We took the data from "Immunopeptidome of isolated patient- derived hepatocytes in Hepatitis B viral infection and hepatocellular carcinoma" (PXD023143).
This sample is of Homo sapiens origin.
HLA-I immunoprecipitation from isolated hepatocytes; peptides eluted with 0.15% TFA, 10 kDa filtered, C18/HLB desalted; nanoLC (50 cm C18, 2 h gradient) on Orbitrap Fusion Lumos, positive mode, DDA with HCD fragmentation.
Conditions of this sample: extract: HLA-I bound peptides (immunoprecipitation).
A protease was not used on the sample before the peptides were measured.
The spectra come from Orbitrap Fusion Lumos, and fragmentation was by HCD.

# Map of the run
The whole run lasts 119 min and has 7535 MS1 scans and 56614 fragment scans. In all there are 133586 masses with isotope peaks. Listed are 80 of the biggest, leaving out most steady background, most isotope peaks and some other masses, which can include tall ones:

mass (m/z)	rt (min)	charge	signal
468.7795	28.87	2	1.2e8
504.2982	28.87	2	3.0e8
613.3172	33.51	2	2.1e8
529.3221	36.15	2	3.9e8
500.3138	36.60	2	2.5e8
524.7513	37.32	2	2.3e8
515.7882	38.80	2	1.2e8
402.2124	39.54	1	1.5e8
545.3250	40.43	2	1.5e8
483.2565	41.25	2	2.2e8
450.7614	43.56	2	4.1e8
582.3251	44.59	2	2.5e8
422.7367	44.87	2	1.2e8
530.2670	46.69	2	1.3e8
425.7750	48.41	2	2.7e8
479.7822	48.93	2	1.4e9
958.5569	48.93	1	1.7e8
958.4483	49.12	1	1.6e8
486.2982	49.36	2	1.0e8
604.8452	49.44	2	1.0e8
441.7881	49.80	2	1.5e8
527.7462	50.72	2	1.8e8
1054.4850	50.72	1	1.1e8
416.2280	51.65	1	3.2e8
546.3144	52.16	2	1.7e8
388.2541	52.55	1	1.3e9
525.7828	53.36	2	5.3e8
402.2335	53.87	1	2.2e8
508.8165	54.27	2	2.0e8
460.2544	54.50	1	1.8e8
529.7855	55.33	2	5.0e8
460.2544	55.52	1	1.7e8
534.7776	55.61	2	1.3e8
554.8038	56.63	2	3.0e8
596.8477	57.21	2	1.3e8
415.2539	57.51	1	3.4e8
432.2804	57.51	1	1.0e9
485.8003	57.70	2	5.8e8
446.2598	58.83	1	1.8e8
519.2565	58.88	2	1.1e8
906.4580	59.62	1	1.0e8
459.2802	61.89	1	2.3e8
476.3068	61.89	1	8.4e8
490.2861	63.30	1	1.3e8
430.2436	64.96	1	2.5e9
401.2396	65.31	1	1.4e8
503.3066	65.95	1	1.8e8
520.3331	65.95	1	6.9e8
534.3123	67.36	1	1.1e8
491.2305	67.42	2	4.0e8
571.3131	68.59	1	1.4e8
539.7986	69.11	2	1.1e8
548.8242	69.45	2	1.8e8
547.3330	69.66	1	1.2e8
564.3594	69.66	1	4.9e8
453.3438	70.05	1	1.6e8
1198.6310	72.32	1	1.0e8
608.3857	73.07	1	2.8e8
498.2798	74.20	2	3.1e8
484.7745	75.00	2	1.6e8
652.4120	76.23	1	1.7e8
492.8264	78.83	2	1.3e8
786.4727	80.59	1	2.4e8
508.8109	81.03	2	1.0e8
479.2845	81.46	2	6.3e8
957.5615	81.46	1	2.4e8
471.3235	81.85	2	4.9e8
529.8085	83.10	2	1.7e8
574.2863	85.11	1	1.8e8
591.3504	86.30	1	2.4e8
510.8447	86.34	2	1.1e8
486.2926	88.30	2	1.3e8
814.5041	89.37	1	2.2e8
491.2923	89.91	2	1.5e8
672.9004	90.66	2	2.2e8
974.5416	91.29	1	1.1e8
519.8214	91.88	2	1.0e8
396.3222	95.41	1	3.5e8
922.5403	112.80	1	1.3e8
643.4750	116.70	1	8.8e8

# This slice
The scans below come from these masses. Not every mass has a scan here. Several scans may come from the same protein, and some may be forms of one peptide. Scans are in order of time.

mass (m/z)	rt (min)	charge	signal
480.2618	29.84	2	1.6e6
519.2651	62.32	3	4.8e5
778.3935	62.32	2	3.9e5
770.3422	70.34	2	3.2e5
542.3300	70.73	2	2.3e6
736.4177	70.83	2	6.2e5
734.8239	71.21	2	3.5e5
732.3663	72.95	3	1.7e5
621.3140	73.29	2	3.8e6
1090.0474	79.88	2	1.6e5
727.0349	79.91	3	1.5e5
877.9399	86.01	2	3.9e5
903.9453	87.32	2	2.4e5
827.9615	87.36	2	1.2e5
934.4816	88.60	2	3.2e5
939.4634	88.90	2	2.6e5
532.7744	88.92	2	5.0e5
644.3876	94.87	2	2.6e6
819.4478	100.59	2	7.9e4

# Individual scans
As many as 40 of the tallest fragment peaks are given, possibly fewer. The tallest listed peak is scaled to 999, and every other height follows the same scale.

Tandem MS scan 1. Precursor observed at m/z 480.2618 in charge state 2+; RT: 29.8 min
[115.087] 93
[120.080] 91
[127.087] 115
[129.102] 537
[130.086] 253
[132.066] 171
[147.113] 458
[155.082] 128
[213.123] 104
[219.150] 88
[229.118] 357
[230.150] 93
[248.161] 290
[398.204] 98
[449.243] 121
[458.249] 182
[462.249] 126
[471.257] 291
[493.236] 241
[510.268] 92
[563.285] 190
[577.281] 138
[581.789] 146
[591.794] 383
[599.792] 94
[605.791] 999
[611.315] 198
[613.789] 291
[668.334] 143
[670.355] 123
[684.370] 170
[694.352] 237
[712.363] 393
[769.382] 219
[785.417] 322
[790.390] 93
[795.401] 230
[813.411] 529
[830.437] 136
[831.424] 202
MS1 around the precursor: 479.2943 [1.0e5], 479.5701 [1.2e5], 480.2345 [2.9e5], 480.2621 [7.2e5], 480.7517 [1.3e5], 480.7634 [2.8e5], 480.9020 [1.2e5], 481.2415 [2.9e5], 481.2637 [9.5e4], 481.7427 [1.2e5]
Peak assignments:
129.10 → y1-18
813.41 → b7
147.11 → y1
712.36 → b6
785.42 → a7
471.26 → p-18^2+
248.16 → y2
130.09 → y1-17
493.24 → b4-17
694.35 → b6-18
795.40 → b7-18
611.32 → b5
684.37 → a6
398.20 → b7-18^2+
230.15 → y2-18
510.27 → b4
Match: (pyro)-QERITTTK
Est. probability: 0.99

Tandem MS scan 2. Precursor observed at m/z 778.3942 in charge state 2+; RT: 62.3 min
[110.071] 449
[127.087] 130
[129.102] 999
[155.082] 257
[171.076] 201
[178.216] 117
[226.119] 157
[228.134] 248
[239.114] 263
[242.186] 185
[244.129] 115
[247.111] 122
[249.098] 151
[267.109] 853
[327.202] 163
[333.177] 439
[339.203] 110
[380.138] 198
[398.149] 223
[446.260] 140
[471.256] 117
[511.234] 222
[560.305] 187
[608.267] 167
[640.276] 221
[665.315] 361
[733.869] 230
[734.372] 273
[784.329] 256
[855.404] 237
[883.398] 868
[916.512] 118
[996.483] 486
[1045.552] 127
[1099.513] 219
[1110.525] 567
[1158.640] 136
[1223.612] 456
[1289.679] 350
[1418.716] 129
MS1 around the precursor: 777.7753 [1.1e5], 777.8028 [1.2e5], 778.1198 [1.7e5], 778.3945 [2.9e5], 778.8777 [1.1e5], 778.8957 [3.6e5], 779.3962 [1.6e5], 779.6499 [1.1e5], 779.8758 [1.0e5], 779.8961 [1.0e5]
Peak assignments:
883.40 → b8
267.11 → b2
1110.53 → b10
996.48 → b9
1223.61 → b11
110.07 → imm H
333.18 → y3
1289.68 → y12
734.37 → b13^2+ iso1
239.11 → a2
784.33 → b7
228.13 → internal IN
855.40 → a8
733.87 → b13^2+
398.15 → b3
511.23 → b4
640.28 → b5
380.14 → b3-18
560.31 → y5
242.19 → internal LK
327.20 → internal VIN
249.10 → b2-18
446.26 → y4
1158.64 → y11
1418.72 → y13
1045.55 → y10
916.51 → y9
471.26 → internal NLKD
244.13 → internal KD
Match: HEMIESGVINLKDA
Est. probability: 0.99

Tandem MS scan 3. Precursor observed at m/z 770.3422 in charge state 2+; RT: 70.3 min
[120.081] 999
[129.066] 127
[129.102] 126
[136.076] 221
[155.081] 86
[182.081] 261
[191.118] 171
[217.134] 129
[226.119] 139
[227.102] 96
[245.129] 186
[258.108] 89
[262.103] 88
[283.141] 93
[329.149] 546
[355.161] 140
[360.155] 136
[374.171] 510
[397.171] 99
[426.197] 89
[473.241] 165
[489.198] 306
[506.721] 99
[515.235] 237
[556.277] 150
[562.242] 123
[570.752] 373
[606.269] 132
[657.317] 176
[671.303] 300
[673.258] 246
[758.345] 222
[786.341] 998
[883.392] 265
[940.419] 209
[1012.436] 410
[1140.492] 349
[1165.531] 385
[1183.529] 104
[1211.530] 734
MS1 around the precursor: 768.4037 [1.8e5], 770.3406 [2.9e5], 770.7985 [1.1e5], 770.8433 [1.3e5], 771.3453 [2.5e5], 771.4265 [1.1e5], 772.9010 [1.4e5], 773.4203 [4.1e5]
Peak assignments:
120.08 → imm F
786.34 → b7
1211.53 → b11
329.15 → y2
1012.44 → b9
570.75 → b10^2+
1140.49 → b10
883.39 → b8
182.08 → y1
673.26 → b6
758.35 → a7
136.08 → imm Y
355.16 → internal PEQ
606.27 → b11^2+
129.07 → b2
562.24 → b10-17^2+
1183.53 → a11
506.72 → b9^2+
227.10 → internal PE
426.20 → internal PEQA
258.11 → b3
Match: AGEYDHLPEQAFY
Est. probability: 0.99

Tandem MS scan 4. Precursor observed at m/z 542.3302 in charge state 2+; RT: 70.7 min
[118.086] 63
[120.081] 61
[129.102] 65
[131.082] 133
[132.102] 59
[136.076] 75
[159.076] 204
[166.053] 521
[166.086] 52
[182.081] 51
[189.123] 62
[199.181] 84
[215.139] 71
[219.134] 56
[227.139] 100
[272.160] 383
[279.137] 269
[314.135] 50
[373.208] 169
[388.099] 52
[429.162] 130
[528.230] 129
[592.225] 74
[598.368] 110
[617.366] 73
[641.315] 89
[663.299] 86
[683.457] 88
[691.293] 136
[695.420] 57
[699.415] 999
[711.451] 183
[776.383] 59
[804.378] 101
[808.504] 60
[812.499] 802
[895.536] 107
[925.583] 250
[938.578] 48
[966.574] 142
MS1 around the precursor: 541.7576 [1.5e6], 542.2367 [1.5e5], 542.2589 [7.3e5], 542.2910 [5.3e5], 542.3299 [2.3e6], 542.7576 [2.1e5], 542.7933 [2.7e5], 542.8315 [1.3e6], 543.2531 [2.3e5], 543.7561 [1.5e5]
Peak assignments:
699.42 → y7
812.50 → y8
272.16 → b3
925.58 → y9
159.08 → b2
711.45 → b7
373.21 → y4
966.57 → b10
131.08 → a2
598.37 → b6
895.54 → b9
683.46 → a7
118.09 → y1
189.12 → y2
808.50 → b8
938.58 → a10
Match: SALLGRIPSAV
Est. probability: 0.99

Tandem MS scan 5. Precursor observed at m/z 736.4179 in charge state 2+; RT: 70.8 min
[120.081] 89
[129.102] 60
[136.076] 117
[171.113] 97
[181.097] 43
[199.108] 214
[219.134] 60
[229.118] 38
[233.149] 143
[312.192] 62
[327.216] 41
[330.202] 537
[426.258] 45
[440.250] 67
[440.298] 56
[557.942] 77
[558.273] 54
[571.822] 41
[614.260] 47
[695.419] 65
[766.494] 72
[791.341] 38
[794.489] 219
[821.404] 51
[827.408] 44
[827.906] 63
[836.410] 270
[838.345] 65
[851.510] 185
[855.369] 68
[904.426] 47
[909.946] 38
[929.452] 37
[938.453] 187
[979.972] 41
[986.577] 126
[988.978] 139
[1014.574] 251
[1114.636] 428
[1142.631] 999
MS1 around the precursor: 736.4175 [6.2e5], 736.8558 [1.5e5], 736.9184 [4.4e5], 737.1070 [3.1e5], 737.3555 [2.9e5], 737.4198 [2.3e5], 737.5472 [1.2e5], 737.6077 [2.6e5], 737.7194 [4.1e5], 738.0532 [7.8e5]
Peak assignments:
1142.63 → b11
330.20 → y3
1114.64 → a11
1014.57 → b10
794.49 → b8
199.11 → internal PT
851.51 → b9
233.15 → y2
986.58 → a10
136.08 → imm Y
171.11 → b2
766.49 → a8
440.25 → y4-18
695.42 → b7
312.19 → y3-18
440.30 → b4
426.26 → b9^2+
181.10 → internal PT-18
571.82 → b11^2+
327.22 → b3
Match: LGRIPSAVGYQPTL
Est. probability: 0.99

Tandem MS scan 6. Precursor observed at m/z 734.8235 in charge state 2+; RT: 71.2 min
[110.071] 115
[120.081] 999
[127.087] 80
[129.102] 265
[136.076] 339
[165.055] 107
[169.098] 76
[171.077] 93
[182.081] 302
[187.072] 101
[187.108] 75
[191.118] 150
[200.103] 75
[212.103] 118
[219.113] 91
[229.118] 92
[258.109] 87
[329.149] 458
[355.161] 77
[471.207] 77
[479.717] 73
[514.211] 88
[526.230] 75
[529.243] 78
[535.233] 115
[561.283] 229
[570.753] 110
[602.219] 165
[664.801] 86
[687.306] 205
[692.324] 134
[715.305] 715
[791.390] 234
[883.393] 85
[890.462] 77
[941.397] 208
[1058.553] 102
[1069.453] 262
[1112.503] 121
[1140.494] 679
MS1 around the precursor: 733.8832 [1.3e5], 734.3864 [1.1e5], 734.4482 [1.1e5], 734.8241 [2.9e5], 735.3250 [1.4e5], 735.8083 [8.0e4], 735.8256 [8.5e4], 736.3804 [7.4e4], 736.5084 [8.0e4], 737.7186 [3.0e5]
Compared with scan 3, the neutral mass is about 71.04 Da lighter. The peaks in common include that scan's y1 and y2. Shifted by that mass, divided by the ion's charge: scan 3's b3 to 187.07 (b2 here), b6 to 602.22 (b5 here), b7 to 715.31 (b6 here), b9 to 941.40 (b8 here), b9^2+ to 471.21 (b8^2+ here).
Peak assignments:
120.08 → imm F
715.31 → b6
1140.49 → b10
329.15 → y2
136.08 → imm Y
182.08 → y1
1069.45 → b9
941.40 → b8
687.31 → a6
602.22 → b5
191.12 → internal AF-28
1112.50 → a10
535.23 → b9^2+
110.07 → imm H
570.75 → b10^2+
187.07 → b2
219.11 → internal AF
258.11 → internal EQ
529.24 → internal YDHL
355.16 → internal PEQ
471.21 → b8^2+
200.10 → internal QA
526.23 → b9-18^2+
Match: GEYDHLPEQAFY
Est. probability: 0.99

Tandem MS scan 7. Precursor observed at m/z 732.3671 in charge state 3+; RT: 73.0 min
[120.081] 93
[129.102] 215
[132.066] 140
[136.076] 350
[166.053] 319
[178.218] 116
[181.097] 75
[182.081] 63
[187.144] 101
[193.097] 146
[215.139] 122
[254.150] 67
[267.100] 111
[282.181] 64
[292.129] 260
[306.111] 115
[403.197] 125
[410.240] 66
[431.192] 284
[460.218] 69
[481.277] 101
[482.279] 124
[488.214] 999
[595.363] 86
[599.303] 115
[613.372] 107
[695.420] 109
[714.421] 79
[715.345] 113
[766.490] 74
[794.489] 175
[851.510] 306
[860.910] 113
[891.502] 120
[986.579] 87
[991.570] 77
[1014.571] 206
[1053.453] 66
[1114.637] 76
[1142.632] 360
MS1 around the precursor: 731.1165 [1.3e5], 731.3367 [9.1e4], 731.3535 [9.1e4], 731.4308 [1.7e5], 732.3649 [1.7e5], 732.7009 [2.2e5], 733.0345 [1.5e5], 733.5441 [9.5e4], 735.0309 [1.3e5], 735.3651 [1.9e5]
Against scan 5, the neutral mass is about 723.26 Da heavier. Shared peaks include scan 5's b7, b8, b9, b10 and b11. Shifted by that mass: that scan's y3 to 1053.45 (y10 here).
Peak assignments:
1142.63 → b11
136.08 → imm Y
166.05 → y1
851.51 → b9
1014.57 → b10
794.49 → b8
306.11 → y3-18
599.30 → internal PTLATD
267.10 → y2
695.42 → b7
986.58 → a10
1114.64 → a11
766.49 → a8
1053.45 → y10
Match: LGRIPSAVGYQPTLATDMGTM(ox)
Est. probability: 0.90

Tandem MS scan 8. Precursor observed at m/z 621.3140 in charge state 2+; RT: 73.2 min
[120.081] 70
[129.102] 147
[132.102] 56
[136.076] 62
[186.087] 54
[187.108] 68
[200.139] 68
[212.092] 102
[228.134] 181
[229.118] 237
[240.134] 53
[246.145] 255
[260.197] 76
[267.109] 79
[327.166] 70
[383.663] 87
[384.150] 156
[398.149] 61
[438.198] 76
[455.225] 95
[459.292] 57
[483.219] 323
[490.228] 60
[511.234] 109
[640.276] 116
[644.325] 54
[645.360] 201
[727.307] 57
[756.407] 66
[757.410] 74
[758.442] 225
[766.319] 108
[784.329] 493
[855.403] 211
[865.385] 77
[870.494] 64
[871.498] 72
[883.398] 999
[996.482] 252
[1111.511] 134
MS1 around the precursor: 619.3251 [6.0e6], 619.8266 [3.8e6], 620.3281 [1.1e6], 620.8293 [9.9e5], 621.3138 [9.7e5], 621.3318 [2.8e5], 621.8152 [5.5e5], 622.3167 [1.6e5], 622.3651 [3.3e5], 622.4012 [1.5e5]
Relative to scan 2, this peptide measures about 314.16 Da lighter. The peaks in common include that scan's b2, b3, b4, b5, b7, b8 and b9. Moved by the same mass: that scan's y4 to 132.10 (y1 here), y5 to 246.15 (y2 here).
Peak assignments:
883.40 → b8
784.33 → b7
246.15 → y2
996.48 → b9
229.12 → y2-17
855.40 → a8
228.13 → y2-18
640.28 → b5
511.23 → b4
766.32 → b7-18
383.66 → b7-18^2+
267.11 → b2
865.39 → b8-18
398.15 → b3
727.31 → b6
132.10 → y1
Match: HEMIESGVINL
Est. probability: 0.99

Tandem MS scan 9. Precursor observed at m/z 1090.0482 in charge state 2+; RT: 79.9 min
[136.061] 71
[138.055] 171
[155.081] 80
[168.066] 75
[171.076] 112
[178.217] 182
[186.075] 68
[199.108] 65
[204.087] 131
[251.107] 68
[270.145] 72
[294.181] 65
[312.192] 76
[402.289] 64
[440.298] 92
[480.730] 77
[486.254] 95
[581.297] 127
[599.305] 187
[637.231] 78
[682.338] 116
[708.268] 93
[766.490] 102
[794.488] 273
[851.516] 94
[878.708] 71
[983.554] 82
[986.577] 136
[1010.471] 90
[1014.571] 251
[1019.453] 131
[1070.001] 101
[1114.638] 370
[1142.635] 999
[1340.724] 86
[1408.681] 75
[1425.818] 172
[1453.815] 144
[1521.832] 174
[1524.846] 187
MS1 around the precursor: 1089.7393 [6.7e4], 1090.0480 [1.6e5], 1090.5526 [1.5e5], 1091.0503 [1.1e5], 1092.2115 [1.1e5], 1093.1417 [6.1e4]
Compared with scan 7, the neutral mass is about 16.00 Da lighter. Recurring here: scan 7's b8, b9, b10 and b11. Moved by the same mass: scan 7's y2 to 251.11.
Peak assignments:
1142.64 → b11
1114.64 → a11
794.49 → b8
1014.57 → b10
599.31 → internal PTLATD
1524.85 → b15
1425.82 → a14
1453.82 → b14
986.58 → a10
1019.45 → y10-18
766.49 → a8
851.52 → b9
708.27 → y7-18
440.30 → b4
1340.72 → b13
637.23 → y6-18
312.19 → internal PTL
251.11 → y2
199.11 → internal PT
294.18 → internal PTL-18
Match: LGRIPSAVGYQPTLATDMGTM
Est. probability: 0.90

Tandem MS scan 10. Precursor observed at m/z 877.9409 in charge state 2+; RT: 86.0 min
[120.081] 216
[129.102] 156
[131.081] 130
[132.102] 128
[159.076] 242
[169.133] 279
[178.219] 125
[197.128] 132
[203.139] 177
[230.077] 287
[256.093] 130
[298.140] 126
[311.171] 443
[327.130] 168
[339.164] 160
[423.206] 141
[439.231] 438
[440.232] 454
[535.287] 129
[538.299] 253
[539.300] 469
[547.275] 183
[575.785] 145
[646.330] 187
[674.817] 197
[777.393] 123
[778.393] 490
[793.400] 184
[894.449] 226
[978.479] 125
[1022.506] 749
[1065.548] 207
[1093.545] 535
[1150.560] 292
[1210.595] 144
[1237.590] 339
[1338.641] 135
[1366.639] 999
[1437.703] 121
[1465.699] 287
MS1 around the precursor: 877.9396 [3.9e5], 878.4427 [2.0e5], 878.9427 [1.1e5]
Peak assignments:
1366.64 → b12
1022.51 → b8
1093.55 → b9
1237.59 → b11
1150.56 → b10
1465.70 → b13
230.08 → b2
159.08 → internal SA
894.45 → b7
120.08 → imm F
1065.55 → a9
674.82 → b12-18^2+
646.33 → b5
793.40 → b6
547.28 → b9^2+
203.14 → y2
575.79 → b10^2+
1338.64 → a12
131.08 → internal SA-28
132.10 → y1
Match: DNIFRFTQAGSEVSAL
Est. probability: 0.99

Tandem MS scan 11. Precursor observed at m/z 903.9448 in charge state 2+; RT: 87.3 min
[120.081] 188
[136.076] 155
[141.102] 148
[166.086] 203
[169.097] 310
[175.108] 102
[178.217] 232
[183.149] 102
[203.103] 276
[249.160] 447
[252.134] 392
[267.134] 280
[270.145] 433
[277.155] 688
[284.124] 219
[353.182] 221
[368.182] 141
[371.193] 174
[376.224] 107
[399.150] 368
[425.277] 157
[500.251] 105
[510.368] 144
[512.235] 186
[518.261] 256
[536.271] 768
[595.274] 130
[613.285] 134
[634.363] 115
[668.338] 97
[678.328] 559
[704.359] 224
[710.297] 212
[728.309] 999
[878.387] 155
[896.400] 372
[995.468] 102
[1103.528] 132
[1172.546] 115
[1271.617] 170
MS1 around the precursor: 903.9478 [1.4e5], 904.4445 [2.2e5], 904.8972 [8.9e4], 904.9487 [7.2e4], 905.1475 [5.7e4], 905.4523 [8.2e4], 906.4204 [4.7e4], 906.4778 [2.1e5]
Peak assignments:
536.27 → y5
277.16 → b2
249.16 → a2
270.15 → internal PAT
252.13 → internal PAT-18
399.15 → internal PADD
267.13 → y2
518.26 → y5-18
704.36 → y7
284.12 → internal PAD
166.09 → y1
120.08 → imm F
512.24 → internal PADDL
371.19 → internal PATT
1271.62 → b12
136.08 → imm Y
368.18 → y3
613.29 → internal PADDLT
1103.53 → b10
376.22 → b3
Match: IYVPADDLTDPAPATTF
Est. probability: 0.90

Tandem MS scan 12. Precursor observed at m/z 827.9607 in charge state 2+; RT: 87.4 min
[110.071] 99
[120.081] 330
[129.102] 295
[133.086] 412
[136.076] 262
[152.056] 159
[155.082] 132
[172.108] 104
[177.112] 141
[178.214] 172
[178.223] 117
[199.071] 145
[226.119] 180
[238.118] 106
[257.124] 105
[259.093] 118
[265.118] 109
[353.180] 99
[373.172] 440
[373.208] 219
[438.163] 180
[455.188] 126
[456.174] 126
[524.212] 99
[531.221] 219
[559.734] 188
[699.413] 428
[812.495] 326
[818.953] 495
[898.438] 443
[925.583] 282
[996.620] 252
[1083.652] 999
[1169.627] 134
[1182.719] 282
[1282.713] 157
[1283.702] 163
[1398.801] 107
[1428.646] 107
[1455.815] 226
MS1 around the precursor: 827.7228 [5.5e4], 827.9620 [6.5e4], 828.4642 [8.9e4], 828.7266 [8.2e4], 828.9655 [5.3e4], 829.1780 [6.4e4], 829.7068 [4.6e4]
Compared with scan 4, this peptide measures about 571.26 Da heavier. The peaks in common include scan 4's y4, y7, y8 and y9. Moved by the same mass: scan 4's b6 to 1169.63 (b12 here), b7 to 1282.71 (b13 here).
Peak assignments:
1083.65 → y11
818.95 → p-18^2+
373.17 → internal GSEV
699.41 → y7
812.50 → y8
925.58 → y9
1182.72 → y12
996.62 → y10
1455.82 → y15
373.21 → y4
1282.71 → b13
1169.63 → b12
456.17 → b5-17
455.19 → b5-18
1398.80 → y14
257.12 → b3
172.11 → a2
Match: QAGSEVSALLGRIPSAV
Est. probability: 0.99

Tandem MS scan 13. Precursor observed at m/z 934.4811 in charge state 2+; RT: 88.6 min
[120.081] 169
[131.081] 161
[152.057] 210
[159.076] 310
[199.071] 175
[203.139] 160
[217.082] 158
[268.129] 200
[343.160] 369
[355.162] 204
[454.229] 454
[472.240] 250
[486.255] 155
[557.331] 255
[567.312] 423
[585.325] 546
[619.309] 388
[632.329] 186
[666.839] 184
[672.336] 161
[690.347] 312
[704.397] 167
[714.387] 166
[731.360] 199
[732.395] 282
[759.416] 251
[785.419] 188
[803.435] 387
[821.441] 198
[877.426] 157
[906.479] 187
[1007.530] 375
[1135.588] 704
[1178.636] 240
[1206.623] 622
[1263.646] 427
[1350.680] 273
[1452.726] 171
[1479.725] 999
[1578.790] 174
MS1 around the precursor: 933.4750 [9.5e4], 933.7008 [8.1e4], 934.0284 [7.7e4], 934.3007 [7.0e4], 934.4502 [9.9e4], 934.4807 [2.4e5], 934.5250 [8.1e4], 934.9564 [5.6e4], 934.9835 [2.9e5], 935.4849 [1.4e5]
Relative to scan 10, this peptide measures about 113.08 Da heavier. Shared peaks include scan 10's y2. Moved by the same mass: that scan's b2 to 343.16 (b3 here), b5 to 759.42 (b6 here), b6 to 906.48 (b7 here), b7 to 1007.53 (b8 here), b8 to 1135.59 (b9 here).
Peak assignments:
1479.73 → b13
1135.59 → b9
1206.62 → b10
1263.65 → b11
1007.53 → b8
343.16 → b3
159.08 → internal SA
1350.68 → b12
759.42 → b6
1178.64 → a10
731.36 → b13-18^2+
906.48 → b7
632.33 → b11^2+
666.84 → b12-18^2+
199.07 → internal SE-18
1578.79 → b14
120.08 → imm F
131.08 → internal SA-28
203.14 → y2
217.08 → internal SE
Match: IDNIFRFTQAGSEVSAL
Est. probability: 0.99

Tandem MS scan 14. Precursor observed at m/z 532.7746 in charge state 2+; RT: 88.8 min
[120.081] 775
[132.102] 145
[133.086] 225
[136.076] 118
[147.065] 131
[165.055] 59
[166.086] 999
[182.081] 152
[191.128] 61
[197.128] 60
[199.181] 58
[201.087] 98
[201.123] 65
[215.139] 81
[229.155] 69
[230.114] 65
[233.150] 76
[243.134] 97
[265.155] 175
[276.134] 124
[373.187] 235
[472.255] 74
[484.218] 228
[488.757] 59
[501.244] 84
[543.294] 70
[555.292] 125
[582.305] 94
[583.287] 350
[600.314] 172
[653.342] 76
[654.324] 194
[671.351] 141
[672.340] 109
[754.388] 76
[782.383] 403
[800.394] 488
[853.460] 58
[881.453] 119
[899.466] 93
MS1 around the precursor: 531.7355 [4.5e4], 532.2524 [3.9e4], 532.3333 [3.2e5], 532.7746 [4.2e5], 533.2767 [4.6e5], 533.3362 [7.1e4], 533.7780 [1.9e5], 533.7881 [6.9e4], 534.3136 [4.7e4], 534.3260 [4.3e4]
Peak assignments:
166.09 → y1
120.08 → imm F
800.39 → b7
782.38 → b7-18
583.29 → b5-17
373.19 → b3
484.22 → b4-17
654.32 → b6-17
265.16 → y2
600.31 → b5
671.35 → b6
276.13 → internal FQ
881.45 → b8-18
672.34 → internal PFQVAE
201.09 → internal AE
582.31 → b5-18
899.47 → b8
501.24 → b4
653.34 → b6-18
472.26 → internal PFQV
543.29 → internal PFQVA
Match: QPFQVAEVF
Est. probability: 0.99

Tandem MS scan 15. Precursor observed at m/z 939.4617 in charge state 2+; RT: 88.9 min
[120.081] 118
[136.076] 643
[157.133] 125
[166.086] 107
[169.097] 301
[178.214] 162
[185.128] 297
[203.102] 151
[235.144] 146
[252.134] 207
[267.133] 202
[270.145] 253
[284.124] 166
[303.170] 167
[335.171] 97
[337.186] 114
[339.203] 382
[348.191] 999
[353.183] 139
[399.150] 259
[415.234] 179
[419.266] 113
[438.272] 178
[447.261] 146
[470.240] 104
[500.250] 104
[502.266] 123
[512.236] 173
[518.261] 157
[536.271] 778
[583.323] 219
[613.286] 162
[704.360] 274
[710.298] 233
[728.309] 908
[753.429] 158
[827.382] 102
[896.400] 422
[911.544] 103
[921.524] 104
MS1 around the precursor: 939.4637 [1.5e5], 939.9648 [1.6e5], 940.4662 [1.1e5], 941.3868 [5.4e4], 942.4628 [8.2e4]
Against scan 11, the neutral mass is about 71.03 Da heavier. Recurring here: that scan's y1, y2, y5 and y7. Moved by the same mass: scan 11's b2 to 348.19 (b3 here), b3 to 447.26 (b4 here).
Peak assignments:
348.19 → b3
536.27 → y5
136.08 → imm Y
169.10 → internal PA
185.13 → b2
704.36 → y7
399.15 → internal PADD
270.15 → internal PAT
252.13 → internal PAT-18
267.13 → y2
512.24 → internal PADDL
284.12 → internal PAD
613.29 → internal PADDLT
518.26 → y5-18
203.10 → internal TT
447.26 → b4
157.13 → a2
120.08 → imm F
337.19 → internal PAPA
419.27 → a4
166.09 → y1
Match: AIYVPADDLTDPAPATTF
Est. probability: 0.90

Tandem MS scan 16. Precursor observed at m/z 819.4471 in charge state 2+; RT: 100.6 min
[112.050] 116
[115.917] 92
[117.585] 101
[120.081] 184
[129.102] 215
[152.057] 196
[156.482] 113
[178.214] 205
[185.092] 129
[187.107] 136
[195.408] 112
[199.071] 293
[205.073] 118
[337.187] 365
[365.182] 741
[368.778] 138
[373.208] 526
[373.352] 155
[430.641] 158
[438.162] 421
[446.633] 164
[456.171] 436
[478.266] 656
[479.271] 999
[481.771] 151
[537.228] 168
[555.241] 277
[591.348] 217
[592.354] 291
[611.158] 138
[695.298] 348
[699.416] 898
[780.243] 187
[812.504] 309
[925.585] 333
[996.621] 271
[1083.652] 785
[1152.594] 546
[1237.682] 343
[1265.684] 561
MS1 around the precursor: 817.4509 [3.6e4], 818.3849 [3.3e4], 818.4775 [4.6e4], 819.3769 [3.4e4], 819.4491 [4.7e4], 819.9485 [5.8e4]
Relative to scan 12, this peptide measures about 17.03 Da lighter. The peaks in common include scan 12's y4, y7, y8, y9, y10 and y11. Shifted by that mass: that scan's b12 to 1152.59, b13 to 1265.68.
Peak assignments:
699.42 → y7
1083.65 → y11
1265.68 → b13
1152.59 → b12
373.21 → y4
456.17 → b5
438.16 → b5-18
695.30 → b8-18
1237.68 → a13
925.59 → y9
812.50 → y8
555.24 → b6
996.62 → y10
537.23 → b6-18
187.11 → internal VS
185.09 → internal PS
Match: (pyro)-QAGSEVSALLGRIPSAV
Est. probability: 0.99

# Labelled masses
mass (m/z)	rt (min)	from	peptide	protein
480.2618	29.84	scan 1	(pyro)-QERITTTK	ATP5F1B
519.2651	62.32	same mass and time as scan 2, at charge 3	HEMIESGVINLKDA	ATP5F1B
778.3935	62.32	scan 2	HEMIESGVINLKDA	ATP5F1B
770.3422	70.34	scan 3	AGEYDHLPEQAFY	ATP5F1B
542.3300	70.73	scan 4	SALLGRIPSAV	ATP5F1B
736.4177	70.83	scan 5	LGRIPSAVGYQPTL	ATP5F1B
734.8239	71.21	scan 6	GEYDHLPEQAFY	ATP5F1B
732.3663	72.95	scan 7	LGRIPSAVGYQPTLATDMGTM(ox)	ATP5F1B
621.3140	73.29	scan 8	HEMIESGVINL	ATP5F1B
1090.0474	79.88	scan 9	LGRIPSAVGYQPTLATDMGTM	ATP5F1B
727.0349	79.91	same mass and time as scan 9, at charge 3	LGRIPSAVGYQPTLATDMGTM	ATP5F1B
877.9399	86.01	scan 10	DNIFRFTQAGSEVSAL	ATP5F1B
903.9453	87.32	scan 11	IYVPADDLTDPAPATTF	ATP5F1B
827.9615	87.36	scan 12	QAGSEVSALLGRIPSAV	ATP5F1B
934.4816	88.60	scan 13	IDNIFRFTQAGSEVSAL	ATP5F1B
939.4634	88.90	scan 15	AIYVPADDLTDPAPATTF	ATP5F1B
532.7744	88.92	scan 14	QPFQVAEVF	ATP5F1B
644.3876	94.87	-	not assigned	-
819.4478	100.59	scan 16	(pyro)-QAGSEVSALLGRIPSAV	ATP5F1B

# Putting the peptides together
- Scans 1, 2, 3, 4, 5, 6, 7, 8, 9, 10, 11, 12, 13, 14, 15 and 16: 14 peptides of ATP synthase F(1) complex subunit beta, mitochondrial (ATP5F1B, P06576). These scans cover residues 248-261, 305-350, 359-376, 466-474 and 496-508 of its 529 residues.